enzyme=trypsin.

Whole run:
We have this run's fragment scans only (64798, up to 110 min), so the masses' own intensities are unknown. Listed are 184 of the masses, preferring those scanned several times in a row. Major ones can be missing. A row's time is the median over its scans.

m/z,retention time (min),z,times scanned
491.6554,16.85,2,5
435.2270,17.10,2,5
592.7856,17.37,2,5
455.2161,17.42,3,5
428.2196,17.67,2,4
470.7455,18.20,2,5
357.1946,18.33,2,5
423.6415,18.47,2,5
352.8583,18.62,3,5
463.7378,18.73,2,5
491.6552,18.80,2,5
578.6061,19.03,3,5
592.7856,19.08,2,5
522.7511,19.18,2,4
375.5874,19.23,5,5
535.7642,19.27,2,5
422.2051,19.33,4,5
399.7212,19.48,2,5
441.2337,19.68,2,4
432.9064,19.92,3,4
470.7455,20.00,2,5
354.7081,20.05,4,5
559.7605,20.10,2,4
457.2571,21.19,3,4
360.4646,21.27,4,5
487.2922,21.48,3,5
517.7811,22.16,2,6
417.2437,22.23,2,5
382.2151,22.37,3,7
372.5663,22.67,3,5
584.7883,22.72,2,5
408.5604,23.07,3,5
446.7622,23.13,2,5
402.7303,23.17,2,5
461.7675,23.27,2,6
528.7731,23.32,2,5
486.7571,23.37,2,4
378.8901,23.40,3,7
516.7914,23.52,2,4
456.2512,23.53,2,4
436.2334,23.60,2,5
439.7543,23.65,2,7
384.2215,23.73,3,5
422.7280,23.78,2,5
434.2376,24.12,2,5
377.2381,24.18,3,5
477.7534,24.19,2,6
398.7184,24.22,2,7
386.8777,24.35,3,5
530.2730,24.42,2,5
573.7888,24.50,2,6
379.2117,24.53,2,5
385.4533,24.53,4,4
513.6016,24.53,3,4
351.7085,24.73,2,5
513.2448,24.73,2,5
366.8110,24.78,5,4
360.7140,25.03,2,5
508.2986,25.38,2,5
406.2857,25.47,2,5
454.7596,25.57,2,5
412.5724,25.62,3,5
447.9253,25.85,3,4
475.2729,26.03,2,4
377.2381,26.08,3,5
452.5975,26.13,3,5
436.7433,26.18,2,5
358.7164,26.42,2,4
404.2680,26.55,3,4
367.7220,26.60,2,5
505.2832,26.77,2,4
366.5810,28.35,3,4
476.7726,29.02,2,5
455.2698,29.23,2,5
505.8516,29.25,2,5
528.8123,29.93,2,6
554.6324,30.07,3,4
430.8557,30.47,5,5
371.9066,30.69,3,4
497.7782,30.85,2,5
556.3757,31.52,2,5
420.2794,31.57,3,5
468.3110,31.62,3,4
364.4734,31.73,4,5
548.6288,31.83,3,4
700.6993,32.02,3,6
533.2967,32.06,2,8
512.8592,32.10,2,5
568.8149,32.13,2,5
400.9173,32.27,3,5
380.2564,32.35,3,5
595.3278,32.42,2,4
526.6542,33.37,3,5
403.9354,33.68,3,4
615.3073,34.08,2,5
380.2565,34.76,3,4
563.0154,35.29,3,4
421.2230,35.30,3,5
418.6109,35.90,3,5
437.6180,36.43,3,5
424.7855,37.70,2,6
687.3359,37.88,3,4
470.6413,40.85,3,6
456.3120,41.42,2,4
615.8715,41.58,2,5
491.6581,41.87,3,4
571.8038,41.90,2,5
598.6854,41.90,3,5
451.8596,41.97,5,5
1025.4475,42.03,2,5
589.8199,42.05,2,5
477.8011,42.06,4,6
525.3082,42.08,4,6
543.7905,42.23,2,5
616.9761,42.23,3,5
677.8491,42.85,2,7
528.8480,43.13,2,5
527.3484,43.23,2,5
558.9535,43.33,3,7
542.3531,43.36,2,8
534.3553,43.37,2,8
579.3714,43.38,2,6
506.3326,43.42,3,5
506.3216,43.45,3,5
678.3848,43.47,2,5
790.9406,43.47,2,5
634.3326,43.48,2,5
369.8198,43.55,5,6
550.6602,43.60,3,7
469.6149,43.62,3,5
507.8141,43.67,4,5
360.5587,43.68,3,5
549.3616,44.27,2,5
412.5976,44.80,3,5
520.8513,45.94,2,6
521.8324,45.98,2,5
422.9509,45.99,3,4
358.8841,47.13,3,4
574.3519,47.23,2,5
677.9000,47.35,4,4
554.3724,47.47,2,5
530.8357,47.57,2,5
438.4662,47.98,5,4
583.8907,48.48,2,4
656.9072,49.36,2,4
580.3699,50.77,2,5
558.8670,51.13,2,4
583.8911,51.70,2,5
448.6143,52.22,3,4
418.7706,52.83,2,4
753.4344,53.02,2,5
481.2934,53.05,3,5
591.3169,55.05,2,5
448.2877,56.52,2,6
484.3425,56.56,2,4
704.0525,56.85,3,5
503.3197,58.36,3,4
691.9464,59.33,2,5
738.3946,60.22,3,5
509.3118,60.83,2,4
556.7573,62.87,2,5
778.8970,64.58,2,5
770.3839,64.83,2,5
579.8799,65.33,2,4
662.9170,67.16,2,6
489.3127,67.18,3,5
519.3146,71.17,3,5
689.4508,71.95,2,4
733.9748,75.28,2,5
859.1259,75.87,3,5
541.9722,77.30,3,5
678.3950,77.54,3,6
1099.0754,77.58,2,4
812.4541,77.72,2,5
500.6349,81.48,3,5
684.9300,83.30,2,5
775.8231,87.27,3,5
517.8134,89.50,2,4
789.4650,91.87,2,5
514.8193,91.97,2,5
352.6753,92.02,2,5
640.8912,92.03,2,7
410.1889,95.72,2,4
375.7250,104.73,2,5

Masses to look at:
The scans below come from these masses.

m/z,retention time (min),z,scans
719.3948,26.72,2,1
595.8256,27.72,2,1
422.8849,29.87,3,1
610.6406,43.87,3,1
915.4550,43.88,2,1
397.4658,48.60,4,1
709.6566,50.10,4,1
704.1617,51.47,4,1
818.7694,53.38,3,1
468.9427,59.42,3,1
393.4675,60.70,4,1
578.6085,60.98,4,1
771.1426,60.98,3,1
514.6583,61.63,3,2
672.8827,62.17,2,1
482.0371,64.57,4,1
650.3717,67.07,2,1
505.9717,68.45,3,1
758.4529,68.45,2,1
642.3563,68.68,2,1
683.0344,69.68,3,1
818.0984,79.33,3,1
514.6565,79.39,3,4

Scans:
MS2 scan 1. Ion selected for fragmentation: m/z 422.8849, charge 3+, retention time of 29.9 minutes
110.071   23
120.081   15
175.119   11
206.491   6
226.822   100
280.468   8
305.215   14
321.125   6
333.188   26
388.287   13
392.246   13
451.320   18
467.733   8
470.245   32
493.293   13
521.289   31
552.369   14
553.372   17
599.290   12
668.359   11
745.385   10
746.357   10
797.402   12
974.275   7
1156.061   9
Likeliest peptide: [TMTpro]-SEFEHSAR, very high, 99%
Annotated peaks: 110.071 [imm(H)], 120.081 [imm(F)], 175.119 [y1], 305.215 [tag ion], 333.188 [y3], 392.246 [b1], 467.733 [b5++], 470.245 [y4], 493.293 [a2], 521.289 [b2], 599.290 [y5], 668.359 [b3], 746.357 [y6], 797.402 [b4]

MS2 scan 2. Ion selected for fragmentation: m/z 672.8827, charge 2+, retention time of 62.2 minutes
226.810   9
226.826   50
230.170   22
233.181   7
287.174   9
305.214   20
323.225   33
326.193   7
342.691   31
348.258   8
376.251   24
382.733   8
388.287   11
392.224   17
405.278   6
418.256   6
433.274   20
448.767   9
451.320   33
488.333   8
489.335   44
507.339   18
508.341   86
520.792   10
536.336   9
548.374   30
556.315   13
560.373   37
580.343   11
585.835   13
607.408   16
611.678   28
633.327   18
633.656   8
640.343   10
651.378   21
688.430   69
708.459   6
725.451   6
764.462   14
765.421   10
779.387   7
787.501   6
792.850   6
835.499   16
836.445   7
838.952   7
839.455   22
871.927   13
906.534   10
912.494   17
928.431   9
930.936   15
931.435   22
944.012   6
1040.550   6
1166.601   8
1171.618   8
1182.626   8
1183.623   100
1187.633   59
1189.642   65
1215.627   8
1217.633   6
Likeliest peptide: [TMTpro]-QFALAATYR, high, 90%
Annotated peaks: 305.214 [tag ion], 405.278 [a1], 433.274 [b1], 580.343 [b2], 651.378 [b3], 764.462 [b4], 765.421 [y7], 835.499 [b5], 906.534 [b6], 912.494 [y8]

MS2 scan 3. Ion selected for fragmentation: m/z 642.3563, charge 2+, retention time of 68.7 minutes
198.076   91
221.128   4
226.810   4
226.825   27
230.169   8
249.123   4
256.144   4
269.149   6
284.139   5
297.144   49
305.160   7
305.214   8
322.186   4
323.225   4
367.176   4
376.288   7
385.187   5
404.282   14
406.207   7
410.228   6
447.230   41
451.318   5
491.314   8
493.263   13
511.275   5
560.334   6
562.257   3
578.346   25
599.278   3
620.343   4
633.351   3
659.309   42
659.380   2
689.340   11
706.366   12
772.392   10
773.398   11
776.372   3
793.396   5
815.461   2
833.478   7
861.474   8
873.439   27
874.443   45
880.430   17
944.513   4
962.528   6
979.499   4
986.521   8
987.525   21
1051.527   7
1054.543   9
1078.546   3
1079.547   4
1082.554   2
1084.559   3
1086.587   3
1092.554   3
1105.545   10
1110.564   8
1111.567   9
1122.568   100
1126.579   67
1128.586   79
Likeliest peptide: [TMTpro]-VSSPWTFR, very high, 99%
Annotated peaks: 305.160 [y4++], 305.214 [tag ion], 322.186 [y2], 376.288 [a1], 404.282 [b1], 406.207 [y3-NH3], 491.314 [b2], 560.334 [b3-H2O], 578.346 [b3], 633.351 [parent-H2O++], 689.340 [y5-NH3], 706.366 [y5], 776.372 [y6-NH3], 793.396 [y6], 833.478 [a5], 861.474 [b5], 880.430 [y7], 944.513 [b6-H2O], 962.528 [b6]

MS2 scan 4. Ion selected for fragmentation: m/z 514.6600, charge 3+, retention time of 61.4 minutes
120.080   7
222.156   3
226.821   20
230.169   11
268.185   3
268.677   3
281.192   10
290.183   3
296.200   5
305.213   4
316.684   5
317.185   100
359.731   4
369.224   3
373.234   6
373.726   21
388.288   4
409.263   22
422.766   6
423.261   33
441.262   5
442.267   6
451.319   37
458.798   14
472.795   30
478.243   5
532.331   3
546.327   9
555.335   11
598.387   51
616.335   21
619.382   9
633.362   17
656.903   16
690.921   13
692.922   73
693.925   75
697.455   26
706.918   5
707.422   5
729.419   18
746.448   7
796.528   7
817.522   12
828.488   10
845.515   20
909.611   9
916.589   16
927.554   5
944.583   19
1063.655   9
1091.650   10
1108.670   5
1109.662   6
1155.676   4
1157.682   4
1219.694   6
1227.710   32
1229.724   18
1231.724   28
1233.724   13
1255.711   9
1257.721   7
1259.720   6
Likeliest peptide: [TMTpro]-RGDIVVFK[TMTpro], very high, 99%
Annotated peaks: 120.080 [imm(F)], 305.213 [tag ion], 317.185 [b3++], 373.726 [b4++], 423.261 [b5++], 451.319 [y1], 472.795 [b6++], 532.331 [y7-H2O++], 546.327 [b7++], 598.387 [y2], 616.335 [b3-NH3], 633.362 [b3], 697.455 [y3], 729.419 [b4-NH3], 746.448 [b4], 796.528 [y4], 817.522 [a5], 828.488 [b5-NH3], 845.515 [b5], 909.611 [y5], 916.589 [a6], 927.554 [b6-NH3], 944.583 [b6], 1063.655 [a7], 1091.650 [b7]

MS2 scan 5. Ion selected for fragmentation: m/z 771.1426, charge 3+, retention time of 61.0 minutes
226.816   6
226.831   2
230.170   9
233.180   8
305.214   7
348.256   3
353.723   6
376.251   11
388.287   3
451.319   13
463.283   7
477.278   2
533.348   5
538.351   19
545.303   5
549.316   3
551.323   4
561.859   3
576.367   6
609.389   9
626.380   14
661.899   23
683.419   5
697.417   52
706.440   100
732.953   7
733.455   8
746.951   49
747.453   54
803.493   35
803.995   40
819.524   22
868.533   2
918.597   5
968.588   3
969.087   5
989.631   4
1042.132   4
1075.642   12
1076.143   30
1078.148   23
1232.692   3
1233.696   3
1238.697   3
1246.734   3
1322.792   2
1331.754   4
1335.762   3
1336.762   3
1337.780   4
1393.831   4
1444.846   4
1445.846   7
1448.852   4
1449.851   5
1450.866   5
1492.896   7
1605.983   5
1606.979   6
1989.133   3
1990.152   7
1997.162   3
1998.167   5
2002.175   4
Likeliest peptide: [TMTpro]-ASLGK[TMTpro]GEAAVLPASK[TMTpro], very high, 99%
Annotated peaks: 305.214 [tag ion], 348.256 [a1], 353.723 [y4++], 376.251 [b1], 451.319 [y1], 463.283 [b2], 533.348 [b5++], 538.351 [y2], 561.859 [b6++], 576.367 [b3], 609.389 [y3], 626.380 [b7++], 661.899 [b8++], 697.417 [b9++], 706.440 [y4], 746.951 [b10++], 747.453 [b10++ isotope], 803.493 [b11++], 803.995 [b11++ isotope], 819.524 [y5], 868.533 [y12++], 918.597 [y6], 968.588 [y14++], 969.087 [y14++ isotope], 989.631 [y7], 1246.734 [y10], 1322.792 [b8], 1393.831 [b9], 1492.896 [b10], 1605.983 [b11], 1606.979 [b11 isotope]

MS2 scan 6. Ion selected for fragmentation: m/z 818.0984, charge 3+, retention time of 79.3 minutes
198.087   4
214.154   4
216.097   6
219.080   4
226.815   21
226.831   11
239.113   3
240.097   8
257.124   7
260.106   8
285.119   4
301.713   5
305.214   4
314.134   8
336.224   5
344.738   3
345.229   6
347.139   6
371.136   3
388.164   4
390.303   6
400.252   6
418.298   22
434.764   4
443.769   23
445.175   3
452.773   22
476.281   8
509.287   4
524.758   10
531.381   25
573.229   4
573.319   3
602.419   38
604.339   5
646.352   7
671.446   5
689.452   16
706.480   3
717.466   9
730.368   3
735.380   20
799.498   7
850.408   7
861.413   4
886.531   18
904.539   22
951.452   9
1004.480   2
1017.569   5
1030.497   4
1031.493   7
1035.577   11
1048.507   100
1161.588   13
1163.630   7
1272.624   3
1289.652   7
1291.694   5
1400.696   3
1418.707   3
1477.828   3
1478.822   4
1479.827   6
Likeliest peptide: [TMTpro]-ILASQSMQQLPTDMQSTLR, very high, 99%
Annotated peaks: 198.087 [internal SQ-H2O], 216.097 [internal SQ], 219.080 [internal SM], 257.124 [internal QQ], 260.106 [internal MQ], 305.214 [tag ion], 314.134 [internal PTD], 347.139 [internal QSM], 388.164 [internal MQQ], 390.303 [a1], 418.298 [b1], 445.175 [internal PTDM], 476.281 [y4], 524.758 [y9++], 531.381 [b2], 573.229 [internal PTDMQ], 602.419 [b3], 604.339 [y5], 671.446 [b4-H2O], 689.452 [b4], 735.380 [y6], 799.498 [b5-H2O], 850.408 [y7], 886.531 [b6-H2O], 904.539 [b6], 951.452 [y8], 1017.569 [b7-H2O], 1030.497 [y9-H2O], 1031.493 [y9-NH3], 1035.577 [b7], 1048.507 [y9], 1161.588 [y10], 1163.630 [b8], 1272.624 [y11-NH3], 1289.652 [y11], 1291.694 [b9], 1400.696 [y12-NH3]

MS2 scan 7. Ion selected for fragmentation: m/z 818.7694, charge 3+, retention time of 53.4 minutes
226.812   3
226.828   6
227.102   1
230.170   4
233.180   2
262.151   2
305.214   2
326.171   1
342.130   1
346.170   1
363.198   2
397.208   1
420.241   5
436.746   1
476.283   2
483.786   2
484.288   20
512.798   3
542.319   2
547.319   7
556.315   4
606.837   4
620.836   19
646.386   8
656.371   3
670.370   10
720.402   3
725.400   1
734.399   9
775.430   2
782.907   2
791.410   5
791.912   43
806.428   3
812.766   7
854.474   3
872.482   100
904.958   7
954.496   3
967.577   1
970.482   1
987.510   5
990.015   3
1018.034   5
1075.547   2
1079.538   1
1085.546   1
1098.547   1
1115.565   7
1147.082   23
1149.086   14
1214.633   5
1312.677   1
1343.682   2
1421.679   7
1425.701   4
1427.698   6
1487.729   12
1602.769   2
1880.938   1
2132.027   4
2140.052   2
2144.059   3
Likeliest peptide: [TMTpro]-DK[TMTpro]DGSEVQDPEVALTSR, very high, 99%
Annotated peaks: 227.102 [internal PE], 262.151 [y2], 305.214 [tag ion], 326.171 [internal PEV], 342.130 [internal DPE], 346.170 [y3-NH3], 363.198 [y3], 397.208 [internal PEVA], 420.241 [b1], 436.746 [y8++], 476.283 [y4], 484.288 [b3++], 512.798 [b4++], 547.319 [y5], 556.315 [b5++], 620.836 [b6++], 646.386 [y6], 670.370 [b7++], 725.400 [b8-H2O++], 734.399 [b8++], 775.430 [y7], 782.907 [b9-H2O++], 791.912 [b9++], 812.766 [parent-H2O+++], 854.474 [y8-H2O], 872.482 [y8], 904.958 [b11++], 954.496 [b12++], 967.577 [b3], 970.482 [y9-NH3], 987.510 [y9], 990.015 [b13++], 1018.034 [y16++], 1098.547 [y10-NH3], 1115.565 [y10], 1214.633 [y11], 1343.682 [y12], 1487.729 [y14], 1602.769 [y15]

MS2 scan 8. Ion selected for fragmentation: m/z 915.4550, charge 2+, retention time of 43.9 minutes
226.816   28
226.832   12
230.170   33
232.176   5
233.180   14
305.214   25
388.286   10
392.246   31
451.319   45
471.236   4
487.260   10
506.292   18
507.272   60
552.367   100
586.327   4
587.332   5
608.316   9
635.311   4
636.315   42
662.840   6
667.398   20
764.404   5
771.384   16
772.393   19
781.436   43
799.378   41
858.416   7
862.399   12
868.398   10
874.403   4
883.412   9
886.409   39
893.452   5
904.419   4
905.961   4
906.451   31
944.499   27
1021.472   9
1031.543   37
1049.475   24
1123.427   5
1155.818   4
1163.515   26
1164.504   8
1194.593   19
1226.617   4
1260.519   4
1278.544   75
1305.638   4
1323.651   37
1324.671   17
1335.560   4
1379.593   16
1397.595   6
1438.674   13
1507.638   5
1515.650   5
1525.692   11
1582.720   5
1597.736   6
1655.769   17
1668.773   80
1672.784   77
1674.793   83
Likeliest peptide: [TMTpro]-SDEYSYNDTK[TMTpro], very high, 99%
Annotated peaks: 305.214 [tag ion], 392.246 [b1], 451.319 [y1], 507.272 [b2], 552.367 [y2], 608.316 [a3], 636.315 [b3], 667.398 [y3], 764.404 [y4-NH3], 771.384 [a4], 781.436 [y4], 799.378 [b4], 858.416 [a5], 868.398 [b5-H2O], 886.409 [b5], 906.451 [parent-H2O++], 944.499 [y5], 1021.472 [a6], 1049.475 [b6], 1163.515 [b7], 1194.593 [y7], 1278.544 [b8], 1305.638 [y8-H2O], 1379.593 [b9], 1438.674 [y9]

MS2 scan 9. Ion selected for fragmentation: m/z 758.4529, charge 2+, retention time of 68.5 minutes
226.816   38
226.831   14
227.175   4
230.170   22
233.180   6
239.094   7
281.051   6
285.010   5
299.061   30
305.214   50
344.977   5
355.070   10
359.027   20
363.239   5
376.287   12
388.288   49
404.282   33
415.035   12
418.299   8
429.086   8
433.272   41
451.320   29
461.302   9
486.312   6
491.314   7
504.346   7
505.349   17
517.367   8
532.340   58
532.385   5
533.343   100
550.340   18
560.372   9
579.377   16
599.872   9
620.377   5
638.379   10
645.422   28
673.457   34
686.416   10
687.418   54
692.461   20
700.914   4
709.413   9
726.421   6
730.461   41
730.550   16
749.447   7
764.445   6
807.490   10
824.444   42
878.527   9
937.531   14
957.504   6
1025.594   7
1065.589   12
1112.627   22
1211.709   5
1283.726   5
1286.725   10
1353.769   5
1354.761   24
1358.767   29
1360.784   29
Likeliest peptide: [TMTpro]-VSFADIQK[TMTpro], very high, 99%
Annotated peaks: 305.214 [tag ion], 376.287 [a1], 404.282 [b1], 451.320 [y1], 491.314 [b2], 579.377 [y2], 620.377 [b3-H2O], 638.379 [b3], 692.461 [y3], 709.413 [b4], 749.447 [parent-H2O++], 807.490 [y4], 824.444 [b5], 878.527 [y5], 937.531 [b6], 1025.594 [y6], 1065.589 [b7], 1112.627 [y7]

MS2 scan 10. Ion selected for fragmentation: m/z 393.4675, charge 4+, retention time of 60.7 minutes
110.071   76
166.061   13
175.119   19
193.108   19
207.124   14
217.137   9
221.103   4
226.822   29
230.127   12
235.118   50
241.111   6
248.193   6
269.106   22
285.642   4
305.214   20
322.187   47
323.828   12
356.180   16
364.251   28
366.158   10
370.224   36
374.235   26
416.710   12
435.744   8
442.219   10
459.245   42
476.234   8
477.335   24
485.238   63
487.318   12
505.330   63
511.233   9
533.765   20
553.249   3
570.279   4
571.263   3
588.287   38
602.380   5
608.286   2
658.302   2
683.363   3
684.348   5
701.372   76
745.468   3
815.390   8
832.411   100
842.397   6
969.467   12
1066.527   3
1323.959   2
Likeliest peptide: [TMTpro]-SIPHMLEHFR, very high, 99%
Annotated peaks: 110.071 [imm(H)], 175.119 [y1], 207.124 [internal PH-CO], 230.127 [y3++], 235.118 [internal PH], 241.111 [internal HM-CO], 269.106 [internal HM], 285.642 [y4-H2O++], 305.214 [tag ion], 322.187 [y2], 323.828 [y7+++], 356.180 [y8+++], 364.251 [a1], 366.158 [internal PHM], 370.224 [b4++], 416.710 [y6++], 435.744 [b5++], 442.219 [y3-NH3], 459.245 [y3], 476.234 [y7-H2O++], 477.335 [a2], 485.238 [y7++], 487.318 [b2-H2O], 505.330 [b2], 511.233 [internal HMLE], 533.765 [y8++], 570.279 [y4-H2O], 571.263 [y4-NH3], 588.287 [y4], 602.380 [b3], 608.286 [internal PHMLE], 683.363 [y5-H2O], 684.348 [y5-NH3], 701.372 [y5], 815.390 [y6-NH3], 832.411 [y6], 969.467 [y7], 1066.527 [y8]

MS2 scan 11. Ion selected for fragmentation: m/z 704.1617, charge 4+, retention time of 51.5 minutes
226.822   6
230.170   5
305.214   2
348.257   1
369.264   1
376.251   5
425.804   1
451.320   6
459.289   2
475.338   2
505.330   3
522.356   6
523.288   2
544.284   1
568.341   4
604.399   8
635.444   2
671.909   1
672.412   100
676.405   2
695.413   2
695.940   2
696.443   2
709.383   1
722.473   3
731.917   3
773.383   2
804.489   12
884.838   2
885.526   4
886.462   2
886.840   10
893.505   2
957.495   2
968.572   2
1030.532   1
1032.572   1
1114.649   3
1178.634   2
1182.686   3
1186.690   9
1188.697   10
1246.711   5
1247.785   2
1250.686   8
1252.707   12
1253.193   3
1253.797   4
Likeliest peptide: [TMTpro]-K[TMTpro]IVTEGDK[TMTpro]SSVVNNPTGR, high, 90%
Annotated peaks: 305.214 [tag ion], 369.264 [b1++], 425.804 [b2++], 475.338 [b3++], 544.284 [y5], 676.405 [b7++], 731.917 [y11++], 1030.532 [y10]

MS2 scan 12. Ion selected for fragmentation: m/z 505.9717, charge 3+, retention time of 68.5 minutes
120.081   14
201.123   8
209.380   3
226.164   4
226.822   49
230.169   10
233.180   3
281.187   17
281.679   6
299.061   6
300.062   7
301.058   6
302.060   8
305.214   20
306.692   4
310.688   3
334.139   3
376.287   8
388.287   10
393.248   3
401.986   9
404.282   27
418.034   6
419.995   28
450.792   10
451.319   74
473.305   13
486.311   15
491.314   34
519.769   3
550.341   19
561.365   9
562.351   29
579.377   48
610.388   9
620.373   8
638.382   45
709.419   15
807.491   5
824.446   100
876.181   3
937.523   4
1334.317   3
The same neutral mass as scan 9, at another charge and at about the same time. The peaks in common include that scan's b2, b3, b4, b5, b6, y1, y2 and y4.
Likeliest peptide: [TMTpro]-VSFADIQK[TMTpro], very high, 99%
Annotated peaks: 120.081 [imm(F)], 226.164 [y1++], 281.679 [y2-NH3++], 305.214 [tag ion], 334.139 [internal FAD], 376.287 [a1], 404.282 [b1], 451.319 [y1], 473.305 [b2-H2O], 491.314 [b2], 561.365 [y2-H2O], 562.351 [y2-NH3], 579.377 [y2], 610.388 [a3], 620.373 [b3-H2O], 638.382 [b3], 709.419 [b4], 807.491 [y4], 824.446 [b5], 937.523 [b6]

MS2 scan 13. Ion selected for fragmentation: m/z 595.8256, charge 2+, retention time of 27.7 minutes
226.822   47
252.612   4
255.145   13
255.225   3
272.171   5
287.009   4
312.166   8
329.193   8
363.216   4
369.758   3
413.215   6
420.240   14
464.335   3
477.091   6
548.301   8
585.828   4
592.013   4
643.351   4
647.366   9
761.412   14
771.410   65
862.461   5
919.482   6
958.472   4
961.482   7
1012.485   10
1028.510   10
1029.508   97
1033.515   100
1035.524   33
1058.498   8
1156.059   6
Likeliest peptide: [TMTpro]-DQVNTGPR, high, 90%
Annotated peaks: 255.145 [y2-NH3], 272.171 [y2], 312.166 [y3-NH3], 329.193 [y3], 413.215 [y4-NH3], 420.240 [b1], 548.301 [b2], 643.351 [y6], 647.366 [b3], 761.412 [b4], 771.410 [y7], 862.461 [b5], 919.482 [b6]

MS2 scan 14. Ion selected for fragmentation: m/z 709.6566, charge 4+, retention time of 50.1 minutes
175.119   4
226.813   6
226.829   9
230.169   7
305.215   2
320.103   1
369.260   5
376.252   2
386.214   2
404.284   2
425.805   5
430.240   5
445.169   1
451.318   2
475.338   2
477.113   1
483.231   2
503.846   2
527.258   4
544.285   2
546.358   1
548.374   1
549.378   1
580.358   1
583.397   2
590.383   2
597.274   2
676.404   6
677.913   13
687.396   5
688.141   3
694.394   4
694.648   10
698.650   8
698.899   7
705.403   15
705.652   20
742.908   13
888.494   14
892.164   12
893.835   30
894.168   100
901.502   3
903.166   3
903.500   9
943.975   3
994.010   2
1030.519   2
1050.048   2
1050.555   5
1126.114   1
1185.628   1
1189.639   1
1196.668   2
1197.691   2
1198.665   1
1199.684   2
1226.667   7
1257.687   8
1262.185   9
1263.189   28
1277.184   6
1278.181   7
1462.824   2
Likeliest peptide: [TMTpro]-K[TMTpro]IVTEGDK[TMTpro]SSVVNNPTGR plus a sodium ion in place of a proton (+21.982 Da), site not determined, low, 40%; else something else, low, 60%
Annotated peaks: 175.119 [y1], 305.215 [tag ion], 369.260 [b1++], 425.805 [b2++], 430.240 [y4], 475.338 [b3++], 527.258 [y5-NH3], 544.285 [y5], 590.383 [b5++], 687.396 [b7++], 705.403 [parent-NH3++++], 705.652 [parent-NH3++++ isotope], 943.975 [y15++], 1030.519 [y10], 1050.048 [y17++], 1050.555 [y17++ isotope], 1462.824 [y11]

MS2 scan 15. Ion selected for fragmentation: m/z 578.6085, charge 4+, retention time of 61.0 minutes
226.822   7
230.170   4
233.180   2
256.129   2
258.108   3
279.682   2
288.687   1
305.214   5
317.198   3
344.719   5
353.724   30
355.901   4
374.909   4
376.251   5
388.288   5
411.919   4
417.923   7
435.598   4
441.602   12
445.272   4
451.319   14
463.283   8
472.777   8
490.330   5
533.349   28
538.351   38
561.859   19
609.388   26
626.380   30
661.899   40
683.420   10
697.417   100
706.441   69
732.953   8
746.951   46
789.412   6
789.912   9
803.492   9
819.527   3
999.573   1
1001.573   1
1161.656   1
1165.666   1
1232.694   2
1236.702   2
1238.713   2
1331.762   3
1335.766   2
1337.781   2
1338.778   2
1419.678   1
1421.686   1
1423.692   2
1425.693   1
The same neutral mass as scan 5, at another charge and at about the same time. The peaks in common include that scan's b10++, b11++, y1, y2, y3, y4, y4++ and y5.
Likeliest peptide: [TMTpro]-ASLGK[TMTpro]GEAAVLPASK[TMTpro], very high, 99%
Annotated peaks: 256.129 [internal PAS], 258.108 [internal GEA], 305.214 [tag ion], 344.719 [y4-H2O++], 353.724 [y4++], 376.251 [b1], 445.272 [b2-H2O], 451.319 [y1], 463.283 [b2], 490.330 [internal GK[TMTpro]], 533.349 [b5++], 538.351 [y2], 561.859 [b6++], 609.388 [y3], 626.380 [b7++], 661.899 [b8++], 697.417 [b9++], 706.441 [y4], 746.951 [b10++], 803.492 [b11++], 819.527 [y5]

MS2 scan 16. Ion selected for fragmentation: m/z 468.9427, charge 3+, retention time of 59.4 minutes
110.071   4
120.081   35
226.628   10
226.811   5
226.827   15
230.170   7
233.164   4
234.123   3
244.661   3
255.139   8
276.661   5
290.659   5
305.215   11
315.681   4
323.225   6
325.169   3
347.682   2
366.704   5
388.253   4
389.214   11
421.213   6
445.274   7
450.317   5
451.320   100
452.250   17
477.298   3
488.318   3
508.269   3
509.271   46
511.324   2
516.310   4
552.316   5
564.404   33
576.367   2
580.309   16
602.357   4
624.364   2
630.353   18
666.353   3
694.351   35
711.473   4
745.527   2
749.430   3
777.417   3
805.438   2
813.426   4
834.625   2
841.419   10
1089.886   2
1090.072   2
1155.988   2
Likeliest peptide: [TMTpro]-M[Oxidation]GANFLK[TMTpro], very high, 99%
Annotated peaks: 120.081 [imm(F)], 305.215 [tag ion], 445.274 [b2-CH4SO], 451.320 [y1], 452.250 [b1], 509.271 [b2], 516.310 [b3-CH4SO], 552.316 [a3], 564.404 [y2], 580.309 [b3], 630.353 [b4-CH4SO], 666.353 [a4], 694.351 [b4], 711.473 [y3], 777.417 [b5-CH4SO], 813.426 [a5], 841.419 [b5]

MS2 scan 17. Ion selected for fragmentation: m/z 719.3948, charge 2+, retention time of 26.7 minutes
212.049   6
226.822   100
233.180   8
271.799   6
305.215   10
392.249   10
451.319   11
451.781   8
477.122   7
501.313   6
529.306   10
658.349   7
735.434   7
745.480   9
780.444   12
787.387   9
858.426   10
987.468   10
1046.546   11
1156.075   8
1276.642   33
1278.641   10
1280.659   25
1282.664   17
Likeliest peptide: [TMTpro]-SHEEAEK[TMTpro], very high, 99%
Annotated peaks: 305.215 [tag ion], 392.249 [b1], 451.319 [y1], 501.313 [a2], 529.306 [b2], 658.349 [b3], 780.444 [y4], 787.387 [b4], 858.426 [b5], 987.468 [b6], 1046.546 [y6]

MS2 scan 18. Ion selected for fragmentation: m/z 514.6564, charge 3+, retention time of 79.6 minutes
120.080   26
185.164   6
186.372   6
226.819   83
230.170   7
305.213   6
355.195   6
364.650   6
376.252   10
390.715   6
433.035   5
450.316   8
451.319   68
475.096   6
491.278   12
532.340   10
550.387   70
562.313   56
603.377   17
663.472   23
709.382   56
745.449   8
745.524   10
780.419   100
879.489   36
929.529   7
Likeliest peptide: [TMTpro]-ADAFAVIVK[TMTpro], very high, 99%
Annotated peaks: 120.080 [imm(F)], 305.213 [tag ion], 376.252 [b1], 451.319 [y1], 491.278 [b2], 550.387 [y2], 562.313 [b3], 663.472 [y3], 709.382 [b4], 780.419 [b5], 879.489 [b6]

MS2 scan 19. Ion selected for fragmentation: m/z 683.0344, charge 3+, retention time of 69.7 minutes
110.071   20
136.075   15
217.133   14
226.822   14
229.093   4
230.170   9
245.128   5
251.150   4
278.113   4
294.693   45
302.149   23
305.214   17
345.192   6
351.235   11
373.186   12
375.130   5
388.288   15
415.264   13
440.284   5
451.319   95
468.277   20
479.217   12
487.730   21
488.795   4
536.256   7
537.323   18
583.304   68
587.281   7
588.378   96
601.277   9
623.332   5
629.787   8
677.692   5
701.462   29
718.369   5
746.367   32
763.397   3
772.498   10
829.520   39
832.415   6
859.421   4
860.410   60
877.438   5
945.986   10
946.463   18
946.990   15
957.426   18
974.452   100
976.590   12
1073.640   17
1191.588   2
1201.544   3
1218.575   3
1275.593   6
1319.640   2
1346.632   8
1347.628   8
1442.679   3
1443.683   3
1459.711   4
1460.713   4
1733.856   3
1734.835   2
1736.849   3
Likeliest peptide: [TMTpro]-YDYNNPFGALHK[TMTpro], very high, 99%
Annotated peaks: 110.071 [imm(H)], 136.075 [imm(Y)], 217.133 [internal PF-CO], 229.093 [internal NN], 245.128 [internal PF], 251.150 [internal LH], 278.113 [internal YN], 294.693 [y2++], 302.149 [internal PFG], 305.214 [tag ion], 351.235 [y3++], 373.186 [internal PFGA], 415.264 [y5++], 440.284 [a1], 451.319 [y1], 468.277 [b1], 488.795 [y6++], 537.323 [y7++], 583.304 [b2], 588.378 [y2], 623.332 [internal PFGALH], 701.462 [y3], 718.369 [a3], 746.367 [b3], 772.498 [y4], 829.520 [y5], 832.415 [a4], 860.410 [b4], 946.463 [a5], 957.426 [b5-NH3], 974.452 [b5], 976.590 [y6], 1073.640 [y7], 1201.544 [b7-NH3], 1218.575 [b7], 1275.593 [b8], 1346.632 [b9], 1347.628 [b9 isotope], 1442.679 [b10-NH3], 1443.683 [b10-NH3 isotope], 1459.711 [b10], 1460.713 [b10 isotope]

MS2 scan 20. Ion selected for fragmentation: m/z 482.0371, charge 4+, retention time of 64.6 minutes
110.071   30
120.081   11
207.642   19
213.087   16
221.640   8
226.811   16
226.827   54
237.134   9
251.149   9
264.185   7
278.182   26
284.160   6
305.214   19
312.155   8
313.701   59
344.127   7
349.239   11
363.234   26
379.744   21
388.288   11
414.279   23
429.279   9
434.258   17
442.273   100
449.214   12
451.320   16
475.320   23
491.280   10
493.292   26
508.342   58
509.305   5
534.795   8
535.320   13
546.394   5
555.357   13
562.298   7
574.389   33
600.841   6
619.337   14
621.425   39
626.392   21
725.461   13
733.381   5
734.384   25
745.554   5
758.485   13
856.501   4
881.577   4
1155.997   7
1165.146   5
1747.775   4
Likeliest peptide: [TMTpro]-HIAVMPDVHLGK[TMTpro], very high, 99%
Annotated peaks: 110.071 [imm(H)], 213.087 [internal PD], 221.640 [b1++], 237.134 [internal VH], 251.149 [internal HL], 278.182 [b2++], 305.214 [tag ion], 312.155 [internal PDV], 313.701 [b3++], 344.127 [internal MPD], 363.234 [b4++], 379.744 [y4++], 414.279 [a1], 429.279 [y5++], 442.273 [b1], 449.214 [internal PDVH], 451.320 [y1], 508.342 [y2], 534.795 [b7++], 535.320 [y7++], 555.357 [b2], 562.298 [internal PDVHL], 600.841 [y8++], 621.425 [y3], 626.392 [b3], 725.461 [b4], 758.485 [y4], 856.501 [b5]

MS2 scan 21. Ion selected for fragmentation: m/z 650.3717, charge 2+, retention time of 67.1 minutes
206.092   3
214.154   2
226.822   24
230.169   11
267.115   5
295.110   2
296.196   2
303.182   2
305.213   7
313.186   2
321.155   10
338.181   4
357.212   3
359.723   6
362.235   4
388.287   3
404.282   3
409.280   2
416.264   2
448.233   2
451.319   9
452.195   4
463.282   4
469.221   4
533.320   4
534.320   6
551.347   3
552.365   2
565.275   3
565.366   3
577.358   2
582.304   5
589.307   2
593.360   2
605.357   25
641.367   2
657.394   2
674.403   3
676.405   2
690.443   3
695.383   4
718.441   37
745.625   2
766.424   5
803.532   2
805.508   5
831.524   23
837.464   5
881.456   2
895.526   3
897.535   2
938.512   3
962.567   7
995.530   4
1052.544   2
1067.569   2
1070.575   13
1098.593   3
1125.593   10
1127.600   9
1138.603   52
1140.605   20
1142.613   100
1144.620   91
Likeliest peptide: [TMTpro]-GTAALLMYR, very high, 99%
Annotated peaks: 305.213 [tag ion], 321.155 [y2-NH3], 338.181 [y2], 357.212 [internal TAAL], 362.235 [b1], 452.195 [y3-NH3], 463.282 [b2], 469.221 [y3], 534.320 [b3], 565.275 [y4-NH3], 577.358 [a4], 582.304 [y4], 605.357 [b4], 641.367 [parent-H2O++], 690.443 [a5], 695.383 [y5], 718.441 [b5], 766.424 [y6], 803.532 [a6], 831.524 [b6], 837.464 [y7], 938.512 [y8], 962.567 [b7]

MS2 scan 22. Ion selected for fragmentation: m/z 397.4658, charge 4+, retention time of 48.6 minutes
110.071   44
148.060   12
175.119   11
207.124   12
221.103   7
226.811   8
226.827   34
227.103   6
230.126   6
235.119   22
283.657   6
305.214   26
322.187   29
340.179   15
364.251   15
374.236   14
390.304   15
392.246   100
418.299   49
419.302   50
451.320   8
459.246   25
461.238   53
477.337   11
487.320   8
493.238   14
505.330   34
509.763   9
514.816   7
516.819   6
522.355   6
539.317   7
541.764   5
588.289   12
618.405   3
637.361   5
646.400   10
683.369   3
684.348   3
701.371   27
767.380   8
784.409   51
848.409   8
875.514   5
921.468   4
Compared with scan 10, the neutral mass is about 15.99 Da heavier. The peaks in common include scan 10's b2, y1, y2, y3, y3++, y4 and y5. Shifted by that mass, divided by the ion's charge: scan 10's y6 to 848.409, y7++ to 493.238, y8++ to 541.764.
Likeliest peptide: [TMTpro]-SIPHM[Oxidation]LEHFR, very high, 99%
Annotated peaks: 110.071 [imm(H)], 175.119 [y1], 207.124 [internal PH-CO], 230.126 [y3++], 235.119 [internal PH], 305.214 [tag ion], 322.187 [y2], 364.251 [a1], 392.246 [b1], 459.246 [y3], 461.238 [y7-CH4SO++], 477.337 [a2], 487.320 [b2-H2O], 493.238 [y7++], 505.330 [b2], 509.763 [y8-CH4SO++], 541.764 [y8++], 588.289 [y4], 684.348 [y5-NH3], 701.371 [y5], 784.409 [y6-CH4SO], 848.409 [y6], 921.468 [y7-CH4SO]

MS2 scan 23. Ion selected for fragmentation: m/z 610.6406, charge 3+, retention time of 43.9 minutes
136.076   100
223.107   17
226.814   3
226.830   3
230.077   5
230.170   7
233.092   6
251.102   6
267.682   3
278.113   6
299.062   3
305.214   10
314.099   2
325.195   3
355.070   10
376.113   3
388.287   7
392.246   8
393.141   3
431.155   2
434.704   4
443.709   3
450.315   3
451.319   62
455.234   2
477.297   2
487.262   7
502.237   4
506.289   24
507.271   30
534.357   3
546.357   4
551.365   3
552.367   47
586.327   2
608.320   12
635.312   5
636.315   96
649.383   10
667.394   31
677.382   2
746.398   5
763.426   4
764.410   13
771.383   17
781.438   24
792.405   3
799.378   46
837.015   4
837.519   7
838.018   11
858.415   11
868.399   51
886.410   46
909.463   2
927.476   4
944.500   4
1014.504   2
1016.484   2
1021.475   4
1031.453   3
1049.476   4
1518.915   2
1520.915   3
The same neutral mass as scan 8, at another charge and at about the same time. Shared peaks include scan 8's b4, b5, b6, y1, y2, y3, y4 and y5.
Likeliest peptide: [TMTpro]-SDEYSYNDTK[TMTpro], very high, 99%
Annotated peaks: 136.076 [imm(Y)], 223.107 [internal YS-CO], 230.077 [internal ND], 233.092 [internal YS-H2O], 251.102 [internal YS], 267.682 [y2-H2O++], 278.113 [internal YN], 305.214 [tag ion], 325.195 [y3-H2O++], 392.246 [b1], 393.141 [internal YND], 451.319 [y1], 507.271 [b2], 534.357 [y2-H2O], 552.367 [y2], 608.320 [a3], 636.315 [b3], 649.383 [y3-H2O], 667.394 [y3], 763.426 [y4-H2O], 764.410 [y4-NH3], 771.383 [a4], 781.438 [y4], 799.378 [b4], 858.415 [a5], 868.399 [b5-H2O], 886.410 [b5], 927.476 [y5-NH3], 944.500 [y5], 1014.504 [y6-NH3], 1021.475 [a6], 1049.476 [b6]

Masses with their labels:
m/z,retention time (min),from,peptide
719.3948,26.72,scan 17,[TMTpro]-SHEEAEK[TMTpro]
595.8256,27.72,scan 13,[TMTpro]-DQVNTGPR
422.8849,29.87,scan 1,[TMTpro]-SEFEHSAR
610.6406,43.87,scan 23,[TMTpro]-SDEYSYNDTK[TMTpro]
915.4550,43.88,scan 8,[TMTpro]-SDEYSYNDTK[TMTpro]
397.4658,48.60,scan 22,[TMTpro]-SIPHM[Oxidation]LEHFR
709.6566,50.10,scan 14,[TMTpro]-K[TMTpro]IVTEGDK[TMTpro]SSVVNNPTGR with a sodium ion in place of a proton (+21.982 Da); the site is not settled (only a guess)
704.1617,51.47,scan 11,[TMTpro]-K[TMTpro]IVTEGDK[TMTpro]SSVVNNPTGR
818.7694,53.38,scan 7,[TMTpro]-DK[TMTpro]DGSEVQDPEVALTSR
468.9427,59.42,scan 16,[TMTpro]-M[Oxidation]GANFLK[TMTpro]
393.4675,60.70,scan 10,[TMTpro]-SIPHMLEHFR
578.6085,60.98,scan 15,[TMTpro]-ASLGK[TMTpro]GEAAVLPASK[TMTpro]
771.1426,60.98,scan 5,[TMTpro]-ASLGK[TMTpro]GEAAVLPASK[TMTpro]
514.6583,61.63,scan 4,[TMTpro]-RGDIVVFK[TMTpro]
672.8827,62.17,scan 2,[TMTpro]-QFALAATYR
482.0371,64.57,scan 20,[TMTpro]-HIAVMPDVHLGK[TMTpro]
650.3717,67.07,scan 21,[TMTpro]-GTAALLMYR
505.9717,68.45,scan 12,[TMTpro]-VSFADIQK[TMTpro]
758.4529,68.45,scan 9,[TMTpro]-VSFADIQK[TMTpro]
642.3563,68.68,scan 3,[TMTpro]-VSSPWTFR
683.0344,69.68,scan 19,[TMTpro]-YDYNNPFGALHK[TMTpro]
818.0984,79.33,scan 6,[TMTpro]-ILASQSMQQLPTDMQSTLR
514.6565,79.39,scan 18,[TMTpro]-ADAFAVIVK[TMTpro]